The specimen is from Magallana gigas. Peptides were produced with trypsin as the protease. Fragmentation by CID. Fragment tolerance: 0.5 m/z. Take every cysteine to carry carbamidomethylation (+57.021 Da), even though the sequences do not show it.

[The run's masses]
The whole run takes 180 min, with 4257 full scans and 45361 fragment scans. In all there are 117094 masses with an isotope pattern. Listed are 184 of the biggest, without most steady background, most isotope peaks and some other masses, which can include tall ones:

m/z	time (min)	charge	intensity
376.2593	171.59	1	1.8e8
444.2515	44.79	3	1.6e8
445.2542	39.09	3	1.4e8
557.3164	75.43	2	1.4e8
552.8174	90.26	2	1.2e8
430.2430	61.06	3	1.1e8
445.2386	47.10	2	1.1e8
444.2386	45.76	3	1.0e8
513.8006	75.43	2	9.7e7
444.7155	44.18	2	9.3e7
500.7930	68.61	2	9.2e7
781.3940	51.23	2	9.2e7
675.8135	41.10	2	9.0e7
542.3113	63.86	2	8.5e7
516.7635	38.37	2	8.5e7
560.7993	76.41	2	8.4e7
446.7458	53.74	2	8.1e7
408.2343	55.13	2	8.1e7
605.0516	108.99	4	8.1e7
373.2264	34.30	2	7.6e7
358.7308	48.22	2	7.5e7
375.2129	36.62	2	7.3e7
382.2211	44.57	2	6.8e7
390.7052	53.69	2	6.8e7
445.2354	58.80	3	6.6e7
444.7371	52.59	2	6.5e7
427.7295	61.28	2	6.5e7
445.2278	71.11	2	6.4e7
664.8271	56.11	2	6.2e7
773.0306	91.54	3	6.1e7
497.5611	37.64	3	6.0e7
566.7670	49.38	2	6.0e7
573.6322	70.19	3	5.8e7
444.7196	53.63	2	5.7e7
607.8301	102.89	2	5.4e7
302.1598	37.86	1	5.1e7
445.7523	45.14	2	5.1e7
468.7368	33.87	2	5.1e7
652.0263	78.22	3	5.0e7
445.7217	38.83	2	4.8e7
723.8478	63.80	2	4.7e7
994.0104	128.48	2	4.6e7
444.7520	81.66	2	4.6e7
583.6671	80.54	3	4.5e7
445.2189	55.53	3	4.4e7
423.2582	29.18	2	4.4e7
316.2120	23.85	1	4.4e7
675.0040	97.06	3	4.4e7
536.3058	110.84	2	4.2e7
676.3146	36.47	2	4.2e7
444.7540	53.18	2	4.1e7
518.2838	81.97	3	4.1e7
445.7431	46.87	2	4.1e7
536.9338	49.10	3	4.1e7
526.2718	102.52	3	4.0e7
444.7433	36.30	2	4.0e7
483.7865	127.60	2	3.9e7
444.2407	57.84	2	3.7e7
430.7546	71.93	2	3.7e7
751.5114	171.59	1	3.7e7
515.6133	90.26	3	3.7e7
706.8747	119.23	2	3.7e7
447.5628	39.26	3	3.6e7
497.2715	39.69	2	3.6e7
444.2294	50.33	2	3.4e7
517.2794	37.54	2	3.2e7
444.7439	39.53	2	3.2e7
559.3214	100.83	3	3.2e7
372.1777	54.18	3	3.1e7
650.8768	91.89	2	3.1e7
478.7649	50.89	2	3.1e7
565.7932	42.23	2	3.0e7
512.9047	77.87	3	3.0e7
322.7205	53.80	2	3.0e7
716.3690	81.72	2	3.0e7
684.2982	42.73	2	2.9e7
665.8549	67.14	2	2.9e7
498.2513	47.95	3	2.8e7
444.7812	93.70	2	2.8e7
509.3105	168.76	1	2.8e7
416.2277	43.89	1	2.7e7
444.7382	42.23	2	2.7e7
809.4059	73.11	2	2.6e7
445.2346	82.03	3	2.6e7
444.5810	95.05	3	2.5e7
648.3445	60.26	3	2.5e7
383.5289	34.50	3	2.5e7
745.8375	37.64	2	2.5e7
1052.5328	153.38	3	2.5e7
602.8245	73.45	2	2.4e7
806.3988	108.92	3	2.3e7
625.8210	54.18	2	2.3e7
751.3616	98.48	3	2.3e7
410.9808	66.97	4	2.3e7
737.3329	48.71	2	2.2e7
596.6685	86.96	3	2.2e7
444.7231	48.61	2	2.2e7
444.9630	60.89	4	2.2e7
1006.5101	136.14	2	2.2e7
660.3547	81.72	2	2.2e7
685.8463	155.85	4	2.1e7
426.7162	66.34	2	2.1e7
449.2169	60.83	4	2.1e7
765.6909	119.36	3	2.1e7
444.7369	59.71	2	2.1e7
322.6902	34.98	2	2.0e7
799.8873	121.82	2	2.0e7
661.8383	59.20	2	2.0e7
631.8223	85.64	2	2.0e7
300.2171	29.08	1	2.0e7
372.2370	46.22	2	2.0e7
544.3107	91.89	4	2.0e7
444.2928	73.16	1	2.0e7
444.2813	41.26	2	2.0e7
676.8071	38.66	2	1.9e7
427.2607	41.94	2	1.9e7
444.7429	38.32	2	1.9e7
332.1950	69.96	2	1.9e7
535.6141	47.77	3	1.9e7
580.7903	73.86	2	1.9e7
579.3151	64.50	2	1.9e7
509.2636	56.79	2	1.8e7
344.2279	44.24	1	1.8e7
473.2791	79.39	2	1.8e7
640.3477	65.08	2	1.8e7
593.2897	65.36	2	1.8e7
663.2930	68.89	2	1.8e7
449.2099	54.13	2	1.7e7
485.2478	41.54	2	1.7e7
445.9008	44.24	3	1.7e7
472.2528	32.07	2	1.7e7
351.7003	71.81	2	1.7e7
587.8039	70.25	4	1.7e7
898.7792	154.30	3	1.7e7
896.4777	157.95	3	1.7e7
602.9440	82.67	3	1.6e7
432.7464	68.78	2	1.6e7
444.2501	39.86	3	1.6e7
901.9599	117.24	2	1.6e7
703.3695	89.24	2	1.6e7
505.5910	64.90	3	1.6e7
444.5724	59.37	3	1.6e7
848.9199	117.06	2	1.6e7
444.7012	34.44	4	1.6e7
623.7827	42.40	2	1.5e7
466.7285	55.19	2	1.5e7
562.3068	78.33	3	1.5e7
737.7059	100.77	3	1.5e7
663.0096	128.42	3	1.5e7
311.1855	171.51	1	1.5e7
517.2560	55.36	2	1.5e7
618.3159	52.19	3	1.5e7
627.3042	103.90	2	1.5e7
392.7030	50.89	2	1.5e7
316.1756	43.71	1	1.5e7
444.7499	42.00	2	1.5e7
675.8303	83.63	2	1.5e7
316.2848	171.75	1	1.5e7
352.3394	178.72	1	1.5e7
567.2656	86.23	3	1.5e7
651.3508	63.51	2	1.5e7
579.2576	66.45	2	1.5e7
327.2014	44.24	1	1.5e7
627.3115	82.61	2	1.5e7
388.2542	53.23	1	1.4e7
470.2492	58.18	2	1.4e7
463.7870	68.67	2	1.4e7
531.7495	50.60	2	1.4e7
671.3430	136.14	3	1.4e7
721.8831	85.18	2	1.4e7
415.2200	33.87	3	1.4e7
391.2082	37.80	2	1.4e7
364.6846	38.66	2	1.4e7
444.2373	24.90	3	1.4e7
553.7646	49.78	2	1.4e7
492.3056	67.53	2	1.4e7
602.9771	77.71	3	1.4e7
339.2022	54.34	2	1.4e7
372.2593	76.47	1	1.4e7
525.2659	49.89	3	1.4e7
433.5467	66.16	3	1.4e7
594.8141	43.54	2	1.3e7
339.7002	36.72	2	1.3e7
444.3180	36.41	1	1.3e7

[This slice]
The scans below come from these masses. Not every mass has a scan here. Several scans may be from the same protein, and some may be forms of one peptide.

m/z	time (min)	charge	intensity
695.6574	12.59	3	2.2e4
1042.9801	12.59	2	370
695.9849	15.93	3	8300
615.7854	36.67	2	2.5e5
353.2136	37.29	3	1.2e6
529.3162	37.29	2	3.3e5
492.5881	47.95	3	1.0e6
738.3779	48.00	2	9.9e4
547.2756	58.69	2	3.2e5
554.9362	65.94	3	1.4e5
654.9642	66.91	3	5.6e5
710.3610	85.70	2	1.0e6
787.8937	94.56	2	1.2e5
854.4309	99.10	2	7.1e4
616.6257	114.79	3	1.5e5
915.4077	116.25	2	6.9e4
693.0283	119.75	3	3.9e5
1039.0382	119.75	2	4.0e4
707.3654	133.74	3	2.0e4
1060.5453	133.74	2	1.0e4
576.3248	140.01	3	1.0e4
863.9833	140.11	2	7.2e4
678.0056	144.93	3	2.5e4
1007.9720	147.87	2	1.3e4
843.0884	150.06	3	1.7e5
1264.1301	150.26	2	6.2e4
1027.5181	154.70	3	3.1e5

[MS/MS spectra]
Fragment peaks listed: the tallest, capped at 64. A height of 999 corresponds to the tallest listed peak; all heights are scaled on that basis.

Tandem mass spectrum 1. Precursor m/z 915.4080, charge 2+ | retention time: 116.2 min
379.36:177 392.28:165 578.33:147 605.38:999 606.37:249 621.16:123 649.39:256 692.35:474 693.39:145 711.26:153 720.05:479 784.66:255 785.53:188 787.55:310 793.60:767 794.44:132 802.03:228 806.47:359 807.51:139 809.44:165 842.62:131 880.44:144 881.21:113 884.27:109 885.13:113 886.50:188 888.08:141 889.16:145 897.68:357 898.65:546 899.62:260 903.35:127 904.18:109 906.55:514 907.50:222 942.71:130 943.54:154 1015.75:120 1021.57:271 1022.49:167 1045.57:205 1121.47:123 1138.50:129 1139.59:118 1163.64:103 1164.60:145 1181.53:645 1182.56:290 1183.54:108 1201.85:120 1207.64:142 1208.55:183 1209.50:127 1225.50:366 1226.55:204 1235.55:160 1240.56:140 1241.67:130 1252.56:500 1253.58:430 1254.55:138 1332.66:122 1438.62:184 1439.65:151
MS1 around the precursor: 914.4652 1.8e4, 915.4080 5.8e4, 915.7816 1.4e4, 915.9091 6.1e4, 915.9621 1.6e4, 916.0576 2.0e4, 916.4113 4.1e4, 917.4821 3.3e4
Peptide matches:
1. MLFWACNTNSPEGFR (confidence 99%)
Peaks accounted for: y_3 379.36, y_5 605.38, y_6 692.35, y_7 806.47, y_8 907.50, y_9 1021.57, y_10 1181.53, y_11 1252.56, y_12 1438.62, y_12²⁺ 720.05, y_13²⁺ 793.60, b_3 392.28, b_4 578.33, b_5 649.39, b_6 809.44, b_9 1138.50, b_10 1225.50, y_11-NH3 1235.55, b_9-NH3 1121.47, b_10-H2O 1207.64, b_10-NH3 1208.55, p-H2O²⁺ 906.55, y_5 13C 606.37, y_6 13C 693.39, y_7 13C 807.51, y_9 13C 1022.49, b_9 13C 1139.59, y_10 13C 1182.56, b_10-NH3 13C 1209.50, b_10 13C 1226.55, y_11 13C 1253.58, y_12 13C 1439.65

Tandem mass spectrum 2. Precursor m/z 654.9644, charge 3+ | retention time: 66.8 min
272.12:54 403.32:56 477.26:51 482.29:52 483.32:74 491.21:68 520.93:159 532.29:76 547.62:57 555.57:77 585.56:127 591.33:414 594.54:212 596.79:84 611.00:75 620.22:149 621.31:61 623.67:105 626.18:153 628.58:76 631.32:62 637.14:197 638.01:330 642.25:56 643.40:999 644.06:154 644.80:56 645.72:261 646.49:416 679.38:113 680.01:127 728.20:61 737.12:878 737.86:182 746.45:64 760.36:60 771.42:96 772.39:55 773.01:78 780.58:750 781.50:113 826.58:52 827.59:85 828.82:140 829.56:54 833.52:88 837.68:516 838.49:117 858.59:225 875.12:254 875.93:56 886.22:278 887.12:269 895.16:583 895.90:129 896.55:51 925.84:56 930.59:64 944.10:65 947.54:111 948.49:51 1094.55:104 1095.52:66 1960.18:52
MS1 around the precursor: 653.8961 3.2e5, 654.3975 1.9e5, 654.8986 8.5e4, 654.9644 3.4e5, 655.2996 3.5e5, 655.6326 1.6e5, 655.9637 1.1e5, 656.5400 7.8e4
Peptide matches:
1. SSDNSN[+0.9840]GLFTEEHQQLR (confidence 80%)
2. SSDNSNGLFTEEHQ[+0.9840]QLR (confidence 10%)
3. SSDNSNGLFTEEHQQ[+0.9840]LR (confidence 5%)
Fragments explained for the first candidate: y_9²⁺ 594.54, y_11²⁺ 679.38, y_12²⁺ 737.12, y_13²⁺ 780.58, y_14²⁺ 837.68, y_16³⁺ 626.18, b_5 491.21, y_9-H2O²⁺ 585.56, y_13-H2O²⁺ 771.42, y_16-H2O³⁺ 620.22, b_3-H2O 272.12, y_8²⁺ or y_13³⁺ 520.93, y_15-H2O³⁺ or y_15-NH3³⁺ 591.33, y_15²⁺ or b_16²⁺ 895.16

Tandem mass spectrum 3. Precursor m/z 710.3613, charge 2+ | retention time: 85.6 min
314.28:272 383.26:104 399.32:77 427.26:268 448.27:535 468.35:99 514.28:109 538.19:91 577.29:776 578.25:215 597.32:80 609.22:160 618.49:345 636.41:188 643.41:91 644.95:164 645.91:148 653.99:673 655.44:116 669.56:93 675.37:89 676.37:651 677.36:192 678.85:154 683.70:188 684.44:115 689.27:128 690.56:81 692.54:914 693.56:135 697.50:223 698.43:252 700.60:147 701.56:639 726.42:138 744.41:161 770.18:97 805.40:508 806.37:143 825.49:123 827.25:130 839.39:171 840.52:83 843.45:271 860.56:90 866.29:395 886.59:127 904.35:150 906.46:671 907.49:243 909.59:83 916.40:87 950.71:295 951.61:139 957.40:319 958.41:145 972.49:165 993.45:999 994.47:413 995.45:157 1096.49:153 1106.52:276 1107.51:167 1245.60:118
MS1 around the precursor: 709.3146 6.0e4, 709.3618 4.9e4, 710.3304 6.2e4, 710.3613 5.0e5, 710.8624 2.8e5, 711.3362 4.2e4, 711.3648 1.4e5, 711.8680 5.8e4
Peptide matches:
1. LAELSTEVECLR (confidence 99%)
Peaks accounted for: y_3 448.27, y_4 577.29, y_5 676.37, y_6 805.40, y_7 906.46, y_8 993.45, y_9 1106.52, y_10²⁺ 618.49, y_11²⁺ 653.99, b_3 314.28, b_4 427.26, b_5 514.28, b_7 744.41, b_8 843.45, b_9 972.49, b_11 1245.60, b_6-H2O 597.32, b_7-H2O 726.42, b_8-H2O 825.49, a_4 399.32, p-H2O²⁺ 701.56, y_4 13C 578.25, y_5 13C 677.36, y_6 13C 806.37, y_7 13C 907.49, y_8 13C 994.47, y_9 13C 1107.51

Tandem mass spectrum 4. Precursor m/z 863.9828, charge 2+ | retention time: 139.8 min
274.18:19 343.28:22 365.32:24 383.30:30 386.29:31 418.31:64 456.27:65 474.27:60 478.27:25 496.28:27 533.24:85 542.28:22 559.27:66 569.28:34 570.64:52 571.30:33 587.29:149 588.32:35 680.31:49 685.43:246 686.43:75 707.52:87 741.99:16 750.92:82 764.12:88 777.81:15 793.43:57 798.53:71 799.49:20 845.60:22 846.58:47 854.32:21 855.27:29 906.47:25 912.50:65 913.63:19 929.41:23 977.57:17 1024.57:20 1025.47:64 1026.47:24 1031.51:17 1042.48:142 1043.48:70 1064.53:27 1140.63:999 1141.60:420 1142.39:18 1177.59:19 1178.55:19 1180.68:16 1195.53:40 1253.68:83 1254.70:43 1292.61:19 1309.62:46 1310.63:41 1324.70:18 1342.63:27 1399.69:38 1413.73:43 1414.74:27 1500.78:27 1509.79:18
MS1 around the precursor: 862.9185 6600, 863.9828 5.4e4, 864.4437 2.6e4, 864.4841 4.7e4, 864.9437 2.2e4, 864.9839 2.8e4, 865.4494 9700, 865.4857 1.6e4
Peptide matches:
1. SLICLPMNLPGITVAK (confidence 99%)
Peaks accounted for: y_4 418.31, y_6 588.32, y_7 685.43, y_8 798.53, y_11 1140.63, y_12 1253.68, y_13 1413.73, y_13²⁺ 707.52, y_14²⁺ 764.12, b_4 474.27, b_5 587.29, b_8 929.41, b_9 1042.48, b_12 1309.62, y_6-NH3 571.30, b_4-H2O 456.27, b_5-H2O 569.28, b_9-H2O 1024.57, b_12-NH3 1292.61, a_5 559.27, y_7 13C 686.43, y_8 13C 799.49, y_11 13C 1141.60, y_12 13C 1254.70, b_12 13C 1310.63, y_13 13C 1414.74

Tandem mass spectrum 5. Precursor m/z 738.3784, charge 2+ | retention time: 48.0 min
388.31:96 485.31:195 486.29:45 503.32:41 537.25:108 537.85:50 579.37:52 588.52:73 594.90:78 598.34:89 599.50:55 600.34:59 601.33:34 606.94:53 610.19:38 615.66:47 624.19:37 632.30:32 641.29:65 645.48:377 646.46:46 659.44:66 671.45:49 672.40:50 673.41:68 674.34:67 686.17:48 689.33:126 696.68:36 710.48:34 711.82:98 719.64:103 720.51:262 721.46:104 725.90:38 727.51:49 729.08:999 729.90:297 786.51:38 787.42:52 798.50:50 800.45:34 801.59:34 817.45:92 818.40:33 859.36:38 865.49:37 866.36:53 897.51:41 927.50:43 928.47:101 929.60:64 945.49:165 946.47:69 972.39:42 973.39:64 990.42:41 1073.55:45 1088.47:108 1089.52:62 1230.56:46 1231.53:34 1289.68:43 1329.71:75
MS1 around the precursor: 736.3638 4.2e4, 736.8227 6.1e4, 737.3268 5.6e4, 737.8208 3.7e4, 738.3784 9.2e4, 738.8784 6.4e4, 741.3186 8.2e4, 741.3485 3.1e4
Peptide matches:
1. SVTDKQQWDAAVK (confidence 99%)
Peaks accounted for: y_4 388.31, y_6 689.33, y_7 817.45, y_8 945.49, y_9 1073.55, y_9²⁺ 537.25, y_10²⁺ 594.90, y_11 1289.68, y_11²⁺ 645.48, b_6 659.44, b_7 787.42, b_9 1088.47, b_11 1230.56, b_12 1329.71, y_5-H2O 485.31, y_6-H2O 671.45, y_6-NH3 672.40, y_7-NH3 800.45, y_8-H2O 927.50, y_8-NH3 928.47, b_6-H2O 641.29, p-H2O²⁺ 729.08, y_7 13C 818.40, y_8-NH3 13C 929.60, y_8 13C 946.47, b_9 13C 1089.52, b_11 13C 1231.53

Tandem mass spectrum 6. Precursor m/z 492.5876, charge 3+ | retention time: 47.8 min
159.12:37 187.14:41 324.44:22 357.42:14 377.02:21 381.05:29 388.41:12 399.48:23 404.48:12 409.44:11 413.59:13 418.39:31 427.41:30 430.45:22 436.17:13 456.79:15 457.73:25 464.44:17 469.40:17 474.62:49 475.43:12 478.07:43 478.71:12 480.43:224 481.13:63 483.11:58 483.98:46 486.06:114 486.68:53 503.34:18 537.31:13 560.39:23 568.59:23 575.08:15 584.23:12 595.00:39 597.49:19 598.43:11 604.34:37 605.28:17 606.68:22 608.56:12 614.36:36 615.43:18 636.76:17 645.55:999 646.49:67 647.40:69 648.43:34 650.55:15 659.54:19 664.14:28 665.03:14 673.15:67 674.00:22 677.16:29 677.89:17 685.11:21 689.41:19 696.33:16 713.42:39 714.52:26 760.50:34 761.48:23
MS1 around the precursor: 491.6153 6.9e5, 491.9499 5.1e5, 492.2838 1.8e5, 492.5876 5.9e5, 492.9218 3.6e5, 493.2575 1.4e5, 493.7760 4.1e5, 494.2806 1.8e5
Peptide matches:
1. SVTDKQQWDAAVK (confidence 99%)
Peaks accounted for: y_10²⁺ 595.00, y_11²⁺ 645.55, b_2 187.14, y_5-NH3 486.06

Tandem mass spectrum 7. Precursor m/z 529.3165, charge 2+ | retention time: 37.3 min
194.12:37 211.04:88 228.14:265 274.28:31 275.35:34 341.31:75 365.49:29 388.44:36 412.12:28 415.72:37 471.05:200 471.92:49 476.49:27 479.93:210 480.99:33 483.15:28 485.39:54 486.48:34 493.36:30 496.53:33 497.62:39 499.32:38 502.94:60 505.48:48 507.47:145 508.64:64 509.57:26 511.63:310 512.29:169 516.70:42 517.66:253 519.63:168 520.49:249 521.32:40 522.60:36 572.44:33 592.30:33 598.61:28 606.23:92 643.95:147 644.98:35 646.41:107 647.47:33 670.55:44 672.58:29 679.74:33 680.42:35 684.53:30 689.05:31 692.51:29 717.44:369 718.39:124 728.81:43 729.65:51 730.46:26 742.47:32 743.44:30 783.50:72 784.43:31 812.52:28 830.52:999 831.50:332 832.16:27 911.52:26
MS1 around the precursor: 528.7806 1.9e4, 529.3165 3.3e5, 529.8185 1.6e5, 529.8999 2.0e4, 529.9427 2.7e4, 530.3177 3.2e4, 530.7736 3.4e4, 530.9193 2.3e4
Peptide matches:
1. VQLAEELKK (confidence 99%)
Peaks accounted for: y_2 275.35, y_3 388.44, y_5 646.41, y_6 717.44, y_7 830.52, y_8²⁺ 479.93, b_2 228.14, b_3 341.31, b_7 783.50, b_8 911.52, y_4-H2O 499.32, y_7-H2O 812.52, y_8-H2O²⁺ 471.05, b_2-NH3 211.04, p-H2O²⁺ 520.49, y_5 13C 647.47, y_6 13C 718.39, b_7 13C 784.43, y_7 13C 831.50

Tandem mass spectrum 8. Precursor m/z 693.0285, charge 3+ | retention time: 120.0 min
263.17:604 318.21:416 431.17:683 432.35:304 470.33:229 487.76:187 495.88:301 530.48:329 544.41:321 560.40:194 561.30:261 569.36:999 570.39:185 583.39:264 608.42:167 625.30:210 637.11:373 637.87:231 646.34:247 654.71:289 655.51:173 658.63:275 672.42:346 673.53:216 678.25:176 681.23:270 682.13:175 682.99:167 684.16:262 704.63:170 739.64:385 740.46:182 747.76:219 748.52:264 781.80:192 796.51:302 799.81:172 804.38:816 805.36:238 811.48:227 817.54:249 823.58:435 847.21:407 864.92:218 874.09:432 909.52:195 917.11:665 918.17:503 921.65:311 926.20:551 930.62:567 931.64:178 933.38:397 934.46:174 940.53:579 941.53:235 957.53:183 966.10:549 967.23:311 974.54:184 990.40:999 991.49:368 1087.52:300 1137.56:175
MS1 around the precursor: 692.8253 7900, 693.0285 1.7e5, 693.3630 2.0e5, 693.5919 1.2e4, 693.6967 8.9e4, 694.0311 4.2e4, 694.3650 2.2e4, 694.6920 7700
Peptide matches: no peptide assigned

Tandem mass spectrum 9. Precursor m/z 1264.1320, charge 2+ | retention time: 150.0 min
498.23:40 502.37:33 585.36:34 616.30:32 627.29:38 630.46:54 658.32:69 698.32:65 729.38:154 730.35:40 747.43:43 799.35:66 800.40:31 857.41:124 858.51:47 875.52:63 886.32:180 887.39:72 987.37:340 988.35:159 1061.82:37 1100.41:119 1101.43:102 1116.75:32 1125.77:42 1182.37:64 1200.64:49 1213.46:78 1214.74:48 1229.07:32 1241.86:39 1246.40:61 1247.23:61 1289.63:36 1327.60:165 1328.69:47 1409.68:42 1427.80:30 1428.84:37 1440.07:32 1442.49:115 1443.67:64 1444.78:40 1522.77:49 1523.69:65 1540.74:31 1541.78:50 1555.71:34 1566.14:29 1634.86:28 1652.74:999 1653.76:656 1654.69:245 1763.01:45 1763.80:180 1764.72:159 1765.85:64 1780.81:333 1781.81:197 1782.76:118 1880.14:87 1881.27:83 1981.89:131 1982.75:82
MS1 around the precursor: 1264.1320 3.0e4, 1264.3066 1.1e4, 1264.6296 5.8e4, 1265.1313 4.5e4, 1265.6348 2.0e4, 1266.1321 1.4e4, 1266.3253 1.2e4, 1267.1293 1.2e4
Peptide matches: unassigned

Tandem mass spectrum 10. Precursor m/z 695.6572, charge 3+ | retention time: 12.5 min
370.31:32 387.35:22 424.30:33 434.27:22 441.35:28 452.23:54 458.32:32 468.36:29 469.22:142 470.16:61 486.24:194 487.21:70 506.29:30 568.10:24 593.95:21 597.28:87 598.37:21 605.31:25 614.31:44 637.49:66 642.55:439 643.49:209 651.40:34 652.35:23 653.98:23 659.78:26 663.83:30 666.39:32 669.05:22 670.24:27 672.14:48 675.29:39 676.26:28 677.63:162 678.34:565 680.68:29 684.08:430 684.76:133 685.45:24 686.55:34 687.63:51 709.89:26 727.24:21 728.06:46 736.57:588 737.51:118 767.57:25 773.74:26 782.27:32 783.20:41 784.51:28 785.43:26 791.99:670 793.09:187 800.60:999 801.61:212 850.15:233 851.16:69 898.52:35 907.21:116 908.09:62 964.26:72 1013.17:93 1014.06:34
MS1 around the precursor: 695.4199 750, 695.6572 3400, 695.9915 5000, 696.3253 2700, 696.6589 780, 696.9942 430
Peptide matches:
1. ASNNVQSTPNSENHVGNSTK (confidence 99%)
Peaks accounted for: y_5 506.29, y_6 605.31, y_12²⁺ 642.55, y_14²⁺ 736.57, y_15²⁺ 800.60, y_16²⁺ 850.15, y_17²⁺ 907.21, b_5 486.24, b_6 614.31, b_5-NH3 469.22, b_6-NH3 597.28, b_5-NH3 13C 470.16, b_5 13C 487.21, b_6-NH3 13C 598.37

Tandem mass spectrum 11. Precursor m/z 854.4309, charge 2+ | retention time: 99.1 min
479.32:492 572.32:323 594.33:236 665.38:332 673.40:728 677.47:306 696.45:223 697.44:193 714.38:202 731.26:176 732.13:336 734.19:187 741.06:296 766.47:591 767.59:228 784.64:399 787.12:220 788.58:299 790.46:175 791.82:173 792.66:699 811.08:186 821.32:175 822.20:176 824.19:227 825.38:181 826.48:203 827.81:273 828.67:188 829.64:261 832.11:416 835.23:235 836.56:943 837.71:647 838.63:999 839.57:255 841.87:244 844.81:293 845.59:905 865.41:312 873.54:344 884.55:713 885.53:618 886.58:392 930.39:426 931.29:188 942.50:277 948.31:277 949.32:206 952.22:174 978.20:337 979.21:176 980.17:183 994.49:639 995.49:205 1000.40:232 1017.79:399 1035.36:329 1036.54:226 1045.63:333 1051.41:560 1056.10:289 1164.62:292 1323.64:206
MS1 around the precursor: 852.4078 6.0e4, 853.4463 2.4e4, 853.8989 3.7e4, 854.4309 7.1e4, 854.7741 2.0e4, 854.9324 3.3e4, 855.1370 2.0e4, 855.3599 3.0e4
Peptide matches:
1. NLQTSGIEVTN[+0.9840]DFIR (confidence 85%)
Peaks accounted for: y_5 665.38, y_6 766.47, y_7 865.41, y_8 994.49, y_10 1164.62, y_13²⁺ 741.06, b_7 714.38, b_9 942.50, b_7-H2O 696.45, b_8-NH3 826.48, p-H2O²⁺ 845.59, y_6 13C 767.59, y_8 13C 995.49

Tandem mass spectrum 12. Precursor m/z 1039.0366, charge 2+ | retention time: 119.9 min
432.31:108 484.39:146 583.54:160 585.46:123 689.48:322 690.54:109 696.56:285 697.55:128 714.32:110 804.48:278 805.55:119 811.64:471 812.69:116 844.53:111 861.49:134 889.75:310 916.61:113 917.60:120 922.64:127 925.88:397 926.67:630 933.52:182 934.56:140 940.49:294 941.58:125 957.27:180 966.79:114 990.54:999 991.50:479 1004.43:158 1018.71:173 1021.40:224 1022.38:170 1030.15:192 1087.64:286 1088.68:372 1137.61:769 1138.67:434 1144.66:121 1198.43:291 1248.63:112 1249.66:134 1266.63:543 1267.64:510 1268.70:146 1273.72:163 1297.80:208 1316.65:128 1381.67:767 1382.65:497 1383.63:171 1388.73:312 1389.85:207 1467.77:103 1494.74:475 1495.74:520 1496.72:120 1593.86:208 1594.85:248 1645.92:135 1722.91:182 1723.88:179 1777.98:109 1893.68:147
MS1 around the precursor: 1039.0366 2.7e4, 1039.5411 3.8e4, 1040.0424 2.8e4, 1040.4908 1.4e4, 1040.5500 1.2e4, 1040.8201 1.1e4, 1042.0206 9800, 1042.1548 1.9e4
Peptide matches: unassigned

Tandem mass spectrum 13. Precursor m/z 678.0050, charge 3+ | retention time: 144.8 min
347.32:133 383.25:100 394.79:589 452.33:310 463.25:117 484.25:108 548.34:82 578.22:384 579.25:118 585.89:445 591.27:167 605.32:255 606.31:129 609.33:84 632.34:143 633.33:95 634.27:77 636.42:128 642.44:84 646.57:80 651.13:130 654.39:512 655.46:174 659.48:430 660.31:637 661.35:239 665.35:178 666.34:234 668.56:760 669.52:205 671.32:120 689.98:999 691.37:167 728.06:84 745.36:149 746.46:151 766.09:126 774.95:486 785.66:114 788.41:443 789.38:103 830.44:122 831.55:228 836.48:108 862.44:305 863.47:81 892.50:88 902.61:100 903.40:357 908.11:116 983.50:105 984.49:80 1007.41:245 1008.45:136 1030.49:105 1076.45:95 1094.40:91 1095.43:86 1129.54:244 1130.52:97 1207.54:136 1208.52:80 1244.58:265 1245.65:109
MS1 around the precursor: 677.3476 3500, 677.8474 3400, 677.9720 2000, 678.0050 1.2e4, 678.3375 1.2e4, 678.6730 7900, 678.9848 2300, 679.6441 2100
Peptide matches: no confident match

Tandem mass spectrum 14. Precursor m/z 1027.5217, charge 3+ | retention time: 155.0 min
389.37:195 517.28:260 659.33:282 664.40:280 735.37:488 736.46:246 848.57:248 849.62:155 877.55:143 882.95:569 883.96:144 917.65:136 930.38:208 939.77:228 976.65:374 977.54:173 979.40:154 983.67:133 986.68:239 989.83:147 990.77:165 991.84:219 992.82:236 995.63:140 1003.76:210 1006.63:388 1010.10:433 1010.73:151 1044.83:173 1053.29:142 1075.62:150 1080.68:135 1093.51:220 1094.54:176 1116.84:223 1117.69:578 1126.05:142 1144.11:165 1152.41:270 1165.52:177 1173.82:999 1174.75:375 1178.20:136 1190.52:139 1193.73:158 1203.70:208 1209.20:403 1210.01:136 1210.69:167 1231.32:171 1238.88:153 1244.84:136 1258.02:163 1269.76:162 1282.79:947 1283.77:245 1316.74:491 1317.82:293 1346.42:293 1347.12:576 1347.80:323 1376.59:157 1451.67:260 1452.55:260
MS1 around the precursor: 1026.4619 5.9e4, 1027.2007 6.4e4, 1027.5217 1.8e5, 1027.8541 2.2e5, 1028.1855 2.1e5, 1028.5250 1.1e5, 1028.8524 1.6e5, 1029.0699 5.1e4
Peptide matches:
1. DVNQHILGVVQLPLTCAENMIAM[+15.9949]KPLC (confidence 99%)
Peaks accounted for: y_3 389.37, y_4 517.28, y_5 664.40, y_6 735.37, y_7 848.57, y_8 979.40, y_9 1093.51, y_15²⁺ 882.95, y_16²⁺ 939.77, y_17²⁺ 1003.76, y_18²⁺ 1053.29, b_8 877.55, b_9 976.65, b_10 1075.62, b_11 1203.70, b_12 1316.74, b_21²⁺ 1173.82, b_22²⁺ 1209.20, b_23²⁺ 1282.79, b_24²⁺ 1347.12, b_26²⁺ 1451.67, y_6 13C 736.46, y_7 13C 849.62, b_9 13C 977.54, y_9 13C 1094.54, b_12 13C 1317.82

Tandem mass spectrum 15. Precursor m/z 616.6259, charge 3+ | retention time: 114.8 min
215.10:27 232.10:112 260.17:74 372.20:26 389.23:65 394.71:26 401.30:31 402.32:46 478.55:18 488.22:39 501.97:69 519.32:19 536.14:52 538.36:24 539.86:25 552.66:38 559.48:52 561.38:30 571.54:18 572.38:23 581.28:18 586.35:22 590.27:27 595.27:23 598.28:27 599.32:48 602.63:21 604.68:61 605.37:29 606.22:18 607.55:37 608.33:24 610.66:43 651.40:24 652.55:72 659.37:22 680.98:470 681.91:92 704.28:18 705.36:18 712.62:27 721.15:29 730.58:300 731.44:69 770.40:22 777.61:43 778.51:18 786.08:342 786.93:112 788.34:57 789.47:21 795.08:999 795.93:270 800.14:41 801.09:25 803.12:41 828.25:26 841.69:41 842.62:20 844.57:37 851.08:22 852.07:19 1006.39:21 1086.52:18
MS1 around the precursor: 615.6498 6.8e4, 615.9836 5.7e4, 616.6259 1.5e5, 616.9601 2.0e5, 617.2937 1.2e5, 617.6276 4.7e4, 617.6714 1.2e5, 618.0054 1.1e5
Peptide matches:
1. CVEVGWDTLHDEFIK (confidence 99%)
Peaks accounted for: y_5 651.40, y_6 788.34, y_8²⁺ 501.97, y_9²⁺ 559.48, y_10²⁺ 652.55, y_11²⁺ 680.98, y_12²⁺ 730.58, y_14²⁺ 844.57, b_4 488.22, b_10²⁺ 599.32, y_6-H2O 770.40, a_2 232.10, b_13-H2O²⁺ or y_13-H2O²⁺ 786.08, y_13²⁺ or b_13²⁺ 795.08, y_6 13C 789.47

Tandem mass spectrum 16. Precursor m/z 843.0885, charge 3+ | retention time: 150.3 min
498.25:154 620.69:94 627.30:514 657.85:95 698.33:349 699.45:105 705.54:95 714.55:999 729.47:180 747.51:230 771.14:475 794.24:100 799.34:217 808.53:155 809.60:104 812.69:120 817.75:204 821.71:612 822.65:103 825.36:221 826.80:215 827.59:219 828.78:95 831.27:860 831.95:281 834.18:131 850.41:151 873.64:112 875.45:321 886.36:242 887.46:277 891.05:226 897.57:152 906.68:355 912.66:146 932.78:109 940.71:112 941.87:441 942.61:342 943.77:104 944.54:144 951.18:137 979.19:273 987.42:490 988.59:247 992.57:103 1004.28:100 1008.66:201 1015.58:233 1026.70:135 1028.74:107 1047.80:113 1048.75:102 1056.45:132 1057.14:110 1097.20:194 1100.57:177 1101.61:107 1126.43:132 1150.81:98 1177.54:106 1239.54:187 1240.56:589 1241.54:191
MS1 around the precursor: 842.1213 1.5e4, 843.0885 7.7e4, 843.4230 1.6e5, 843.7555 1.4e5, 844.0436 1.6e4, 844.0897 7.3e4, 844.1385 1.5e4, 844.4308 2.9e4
Peptide matches: unassigned

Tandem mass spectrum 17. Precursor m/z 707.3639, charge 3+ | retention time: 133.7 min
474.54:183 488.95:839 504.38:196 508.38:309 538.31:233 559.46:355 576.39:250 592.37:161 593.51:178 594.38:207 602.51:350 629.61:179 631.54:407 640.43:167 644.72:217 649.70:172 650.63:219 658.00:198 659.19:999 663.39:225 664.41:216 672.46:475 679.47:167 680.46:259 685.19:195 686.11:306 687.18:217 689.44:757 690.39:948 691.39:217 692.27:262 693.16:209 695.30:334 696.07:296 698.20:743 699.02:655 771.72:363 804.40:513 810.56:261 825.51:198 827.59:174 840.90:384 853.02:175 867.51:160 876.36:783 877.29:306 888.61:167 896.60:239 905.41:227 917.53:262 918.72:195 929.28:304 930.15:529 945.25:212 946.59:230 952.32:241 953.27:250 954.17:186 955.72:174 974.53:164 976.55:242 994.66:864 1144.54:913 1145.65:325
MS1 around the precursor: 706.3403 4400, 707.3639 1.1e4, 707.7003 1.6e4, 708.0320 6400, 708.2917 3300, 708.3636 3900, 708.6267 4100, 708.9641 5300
Peptide matches:
1. DVNQHILGVVQLPLTCAEN (confidence 99%)
Peaks accounted for: y_7 804.40, y_8 917.53, y_10 1144.54, y_16²⁺ 896.60, b_9 976.55, b_9²⁺ 488.95, b_10²⁺ 538.31, b_11²⁺ 602.51, b_12²⁺ 659.19, b_17²⁺ 930.15, b_18²⁺ 994.66, b_5 or y_5 594.38, y_8 13C 918.72, y_10 13C 1145.65

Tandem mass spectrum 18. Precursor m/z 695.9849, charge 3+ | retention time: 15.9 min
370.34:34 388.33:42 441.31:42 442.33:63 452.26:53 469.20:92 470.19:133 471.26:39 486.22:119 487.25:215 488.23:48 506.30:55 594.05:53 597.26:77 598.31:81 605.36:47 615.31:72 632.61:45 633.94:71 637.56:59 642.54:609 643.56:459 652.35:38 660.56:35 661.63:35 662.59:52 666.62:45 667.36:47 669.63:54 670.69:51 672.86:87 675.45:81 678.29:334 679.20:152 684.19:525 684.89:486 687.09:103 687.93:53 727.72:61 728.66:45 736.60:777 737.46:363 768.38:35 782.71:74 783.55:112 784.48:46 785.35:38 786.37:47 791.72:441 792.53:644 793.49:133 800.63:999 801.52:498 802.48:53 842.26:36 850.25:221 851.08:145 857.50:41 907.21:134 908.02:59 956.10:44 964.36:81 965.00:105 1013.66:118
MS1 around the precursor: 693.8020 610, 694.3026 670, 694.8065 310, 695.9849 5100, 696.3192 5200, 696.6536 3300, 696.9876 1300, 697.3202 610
Peptide matches:
1. ASN[+0.9840]NVQSTPNSENHVGNSTK (confidence 40%)
2. ASNN[+0.9840]VQSTPNSENHVGNSTK (confidence 35%)
3. ASNNVQSTPNSEN[+0.9840]HVGNSTK (confidence 5%)
Fragments explained for the first candidate: y_5 506.30, y_6 605.36, y_12²⁺ 642.54, y_14²⁺ 736.60, y_15²⁺ 800.63, y_16²⁺ 850.25, y_17²⁺ 907.21, y_18²⁺ 964.36, b_4 388.33, b_5 487.25, b_6 615.31, b_13²⁺ 672.86, b_5-H2O 469.20, b_5-NH3 470.19, b_6-H2O 597.26, b_6-NH3 598.31, b_8-NH3 786.37, b_5-NH3 13C 471.26

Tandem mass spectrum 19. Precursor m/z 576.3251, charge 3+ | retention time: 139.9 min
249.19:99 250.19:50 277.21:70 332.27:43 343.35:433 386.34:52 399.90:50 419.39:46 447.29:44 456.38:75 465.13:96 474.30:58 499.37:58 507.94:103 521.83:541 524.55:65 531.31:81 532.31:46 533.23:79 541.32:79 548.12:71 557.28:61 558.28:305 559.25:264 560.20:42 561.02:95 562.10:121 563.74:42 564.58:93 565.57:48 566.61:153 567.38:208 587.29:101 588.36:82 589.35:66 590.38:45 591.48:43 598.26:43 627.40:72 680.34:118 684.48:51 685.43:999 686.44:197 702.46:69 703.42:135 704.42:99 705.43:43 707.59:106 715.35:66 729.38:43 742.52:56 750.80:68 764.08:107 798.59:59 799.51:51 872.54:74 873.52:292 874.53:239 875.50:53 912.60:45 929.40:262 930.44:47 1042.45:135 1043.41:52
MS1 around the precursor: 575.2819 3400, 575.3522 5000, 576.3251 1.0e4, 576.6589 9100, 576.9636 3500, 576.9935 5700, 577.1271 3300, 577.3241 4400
Same neutral mass as scan 4, at another charge and at about the same time. Shared peaks include that scan's b_5, b_8, b_9, y_6, y_7, y_8, y_13²⁺ and y_14²⁺.
Peptide matches:
1. SLICLPMNLPGITVAK (confidence 99%)
Peaks accounted for: y_5 531.31, y_6 588.36, y_7 685.43, y_7²⁺ 343.35, y_8 798.59, y_8²⁺ 399.90, y_9 912.60, y_12²⁺ 627.40, y_13²⁺ 707.59, y_14²⁺ 764.08, b_4 474.30, b_5 587.29, b_6 684.48, b_8 929.40, b_8²⁺ 465.13, b_9 1042.45, b_9²⁺ 521.83, y_7 13C 686.44, b_8 13C 930.44

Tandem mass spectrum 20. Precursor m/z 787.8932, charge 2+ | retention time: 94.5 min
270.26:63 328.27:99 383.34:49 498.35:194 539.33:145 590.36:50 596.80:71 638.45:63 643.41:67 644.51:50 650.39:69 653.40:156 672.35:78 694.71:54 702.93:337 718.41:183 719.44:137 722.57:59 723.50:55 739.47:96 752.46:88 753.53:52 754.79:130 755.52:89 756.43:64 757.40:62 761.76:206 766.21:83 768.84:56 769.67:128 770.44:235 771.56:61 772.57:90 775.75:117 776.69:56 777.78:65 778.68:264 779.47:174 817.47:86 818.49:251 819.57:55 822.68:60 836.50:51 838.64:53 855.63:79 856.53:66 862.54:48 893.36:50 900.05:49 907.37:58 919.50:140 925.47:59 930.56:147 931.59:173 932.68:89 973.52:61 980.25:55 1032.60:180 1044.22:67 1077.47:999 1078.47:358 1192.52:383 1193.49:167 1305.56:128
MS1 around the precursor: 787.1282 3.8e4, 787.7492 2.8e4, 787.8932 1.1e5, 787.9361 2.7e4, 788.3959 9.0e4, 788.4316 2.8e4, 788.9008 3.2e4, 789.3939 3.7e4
Peptide matches:
1. AVVLDPSNEFNVDR (confidence 99%)
Peaks accounted for: y_5 650.39, y_7 893.36, y_9 1077.47, y_9²⁺ 539.33, y_10 1192.52, y_10²⁺ 596.80, y_11 1305.56, y_11²⁺ 653.40, y_12²⁺ 702.93, y_13²⁺ 752.46, b_3 270.26, b_4 383.34, b_5 498.35, b_9 925.47, b_9-H2O 907.37, y_9 13C 1078.47, y_10 13C 1193.49

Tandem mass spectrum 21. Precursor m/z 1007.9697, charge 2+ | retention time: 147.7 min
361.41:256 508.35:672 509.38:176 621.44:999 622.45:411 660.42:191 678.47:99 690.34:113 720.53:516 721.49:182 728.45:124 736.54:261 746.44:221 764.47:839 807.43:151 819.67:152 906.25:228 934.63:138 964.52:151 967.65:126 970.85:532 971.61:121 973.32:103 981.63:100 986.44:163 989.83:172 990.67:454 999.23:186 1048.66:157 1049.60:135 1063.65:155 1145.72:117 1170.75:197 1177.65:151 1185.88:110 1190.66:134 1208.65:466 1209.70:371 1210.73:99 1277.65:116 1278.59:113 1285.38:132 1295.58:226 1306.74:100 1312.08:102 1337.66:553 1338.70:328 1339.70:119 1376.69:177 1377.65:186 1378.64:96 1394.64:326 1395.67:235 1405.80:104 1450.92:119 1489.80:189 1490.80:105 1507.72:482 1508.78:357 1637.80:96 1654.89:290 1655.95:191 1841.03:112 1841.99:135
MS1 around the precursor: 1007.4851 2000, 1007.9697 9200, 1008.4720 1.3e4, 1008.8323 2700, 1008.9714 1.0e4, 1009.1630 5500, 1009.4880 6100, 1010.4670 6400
Peptide matches:
1. GFTDSGLECNDVVLFWR (confidence 99%)
Peaks accounted for: y_2 361.41, y_3 508.35, y_4 621.44, y_5 720.53, y_6 819.67, y_7 934.63, y_8 1048.66, y_9 1208.65, y_10 1337.66, y_11 1450.92, y_15²⁺ 906.25, b_7 678.47, b_8 807.43, b_12 1295.58, b_13 1394.64, b_15 1654.89, b_16 1841.03, y_9-H2O 1190.66, b_12-H2O 1277.65, b_13-H2O 1376.69, b_13-NH3 1377.65, b_15-NH3 1637.80, b_7-H2O or y_10-H2O²⁺ 660.42, y_12-H2O or b_14-H2O 1489.80, y_12 or b_14 1507.72, p-H2O²⁺ 999.23, y_3 13C 509.38, y_4 13C 622.45, y_5 13C 721.49, y_9 13C 1209.70, y_10 13C 1338.70, b_13-NH3 13C 1378.64, b_13 13C 1395.67, b_15 13C 1655.95, b_16 13C 1841.99

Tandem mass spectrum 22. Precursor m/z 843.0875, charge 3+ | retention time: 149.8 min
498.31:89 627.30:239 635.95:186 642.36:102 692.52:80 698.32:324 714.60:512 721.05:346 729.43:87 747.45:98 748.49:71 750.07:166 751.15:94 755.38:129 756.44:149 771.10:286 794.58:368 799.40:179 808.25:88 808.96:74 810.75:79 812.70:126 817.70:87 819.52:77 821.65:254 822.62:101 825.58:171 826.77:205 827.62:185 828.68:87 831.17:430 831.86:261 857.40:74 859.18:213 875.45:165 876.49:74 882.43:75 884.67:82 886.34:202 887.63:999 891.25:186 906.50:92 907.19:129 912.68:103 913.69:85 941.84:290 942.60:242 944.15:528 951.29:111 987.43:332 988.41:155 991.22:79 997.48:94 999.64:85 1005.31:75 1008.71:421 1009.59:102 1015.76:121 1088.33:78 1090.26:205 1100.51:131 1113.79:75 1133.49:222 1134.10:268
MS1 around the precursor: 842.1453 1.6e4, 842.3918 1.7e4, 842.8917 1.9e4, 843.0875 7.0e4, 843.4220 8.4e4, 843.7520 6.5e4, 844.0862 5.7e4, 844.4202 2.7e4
Peptide matches: no confident match

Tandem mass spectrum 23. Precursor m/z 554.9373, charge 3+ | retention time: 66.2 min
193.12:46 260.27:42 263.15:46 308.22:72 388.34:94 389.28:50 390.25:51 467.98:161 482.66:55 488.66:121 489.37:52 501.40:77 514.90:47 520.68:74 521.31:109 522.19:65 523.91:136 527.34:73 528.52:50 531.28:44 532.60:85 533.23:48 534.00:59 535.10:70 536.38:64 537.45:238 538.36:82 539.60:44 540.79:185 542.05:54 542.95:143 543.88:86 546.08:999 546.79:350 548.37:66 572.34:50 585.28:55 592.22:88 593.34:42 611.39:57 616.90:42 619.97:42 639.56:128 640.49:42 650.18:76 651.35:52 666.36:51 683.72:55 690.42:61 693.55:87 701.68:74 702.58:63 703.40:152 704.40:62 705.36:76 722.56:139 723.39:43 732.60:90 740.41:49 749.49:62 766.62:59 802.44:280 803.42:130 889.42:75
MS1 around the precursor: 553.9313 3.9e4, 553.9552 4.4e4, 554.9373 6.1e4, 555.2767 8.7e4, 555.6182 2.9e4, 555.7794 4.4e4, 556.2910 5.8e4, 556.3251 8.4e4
Peptide matches: no peptide assigned

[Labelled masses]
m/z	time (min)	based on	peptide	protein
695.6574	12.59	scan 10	ASNNVQSTPNSENHVGNSTK	FERM domain-containing protein (A0A8W8HWX9)
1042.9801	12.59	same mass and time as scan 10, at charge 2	ASNNVQSTPNSENHVGNSTK	FERM domain-containing protein (A0A8W8HWX9)
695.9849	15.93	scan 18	ASN[+0.9840]NVQSTPNSENHVGNSTK (site uncertain)	FERM domain-containing protein (A0A8W8HWX9)
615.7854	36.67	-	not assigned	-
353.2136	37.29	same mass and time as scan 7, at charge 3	VQLAEELKK	Dynamin-like GTPase OPA1, mitochondrial (A0A8W8JXI1)
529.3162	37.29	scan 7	VQLAEELKK	Dynamin-like GTPase OPA1, mitochondrial (A0A8W8JXI1)
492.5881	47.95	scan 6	SVTDKQQWDAAVK	Dynamin-like GTPase OPA1, mitochondrial (A0A8W8JXI1)
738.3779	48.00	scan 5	SVTDKQQWDAAVK	Dynamin-like GTPase OPA1, mitochondrial (A0A8W8JXI1)
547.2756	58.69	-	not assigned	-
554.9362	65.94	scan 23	not assigned	-
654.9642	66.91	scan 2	SSDNSN[+0.9840]GLFTEEHQQLR (site uncertain)	Acyl-CoA dehydrogenase 6 (A0A8W8N0W7)
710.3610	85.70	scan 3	LAELSTEVECLR	Acyl-CoA dehydrogenase 6 (A0A8W8N0W7)
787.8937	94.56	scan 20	AVVLDPSNEFNVDR	Cilia- and flagella-associated protein 206 (K1QHP8)
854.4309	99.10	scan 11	NLQTSGIEVTN[+0.9840]DFIR	Dynamin-like GTPase OPA1, mitochondrial (A0A8W8JXI1)
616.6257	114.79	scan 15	CVEVGWDTLHDEFIK	Dynamin-like GTPase OPA1, mitochondrial (A0A8W8JXI1)
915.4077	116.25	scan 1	MLFWACNTNSPEGFR	FAS-associated factor 2-B (K1Q3W9)
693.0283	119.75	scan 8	not assigned	-
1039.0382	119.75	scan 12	not assigned	-
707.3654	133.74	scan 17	DVNQHILGVVQLPLTCAEN	Inner membrane component domain-containing protein (K1PLP8)
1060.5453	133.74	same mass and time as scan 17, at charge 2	DVNQHILGVVQLPLTCAEN	Inner membrane component domain-containing protein (K1PLP8)
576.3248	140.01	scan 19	SLICLPMNLPGITVAK	Acyl-CoA dehydrogenase 6 (A0A8W8N0W7)
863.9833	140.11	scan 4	SLICLPMNLPGITVAK	Acyl-CoA dehydrogenase 6 (A0A8W8N0W7)
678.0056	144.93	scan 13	not assigned	-
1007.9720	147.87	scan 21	GFTDSGLECNDVVLFWR	Dynamin-like GTPase OPA1, mitochondrial (A0A8W8JXI1)
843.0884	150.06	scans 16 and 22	not assigned	-
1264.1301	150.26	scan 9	not assigned	-
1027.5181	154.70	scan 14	DVNQHILGVVQLPLTCAENMIAM[+15.9949]KPLC	Inner membrane component domain-containing protein (K1PLP8)

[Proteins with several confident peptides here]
- Scans 2, 3, 4 and 19: 3 peptides of Acyl-CoA dehydrogenase 6 (A0A8W8N0W7, Magallana gigas). These scans cover residues 37-53, 224-239 and 327-338 of its 429 residues.
- Scans 5, 6, 7, 11, 15 and 21: 5 peptides of Dynamin-like GTPase OPA1, mitochondrial (A0A8W8JXI1, Magallana gigas). These scans cover residues 688-702, 754-766, 840-854, 886-902 and 953-961 of its 980 residues.
- Scans 14 and 17: 2 peptides of Inner membrane component domain-containing protein (CGI_10001850, K1PLP8, Magallana gigas). These scans cover residues 50-76 of its 76 residues.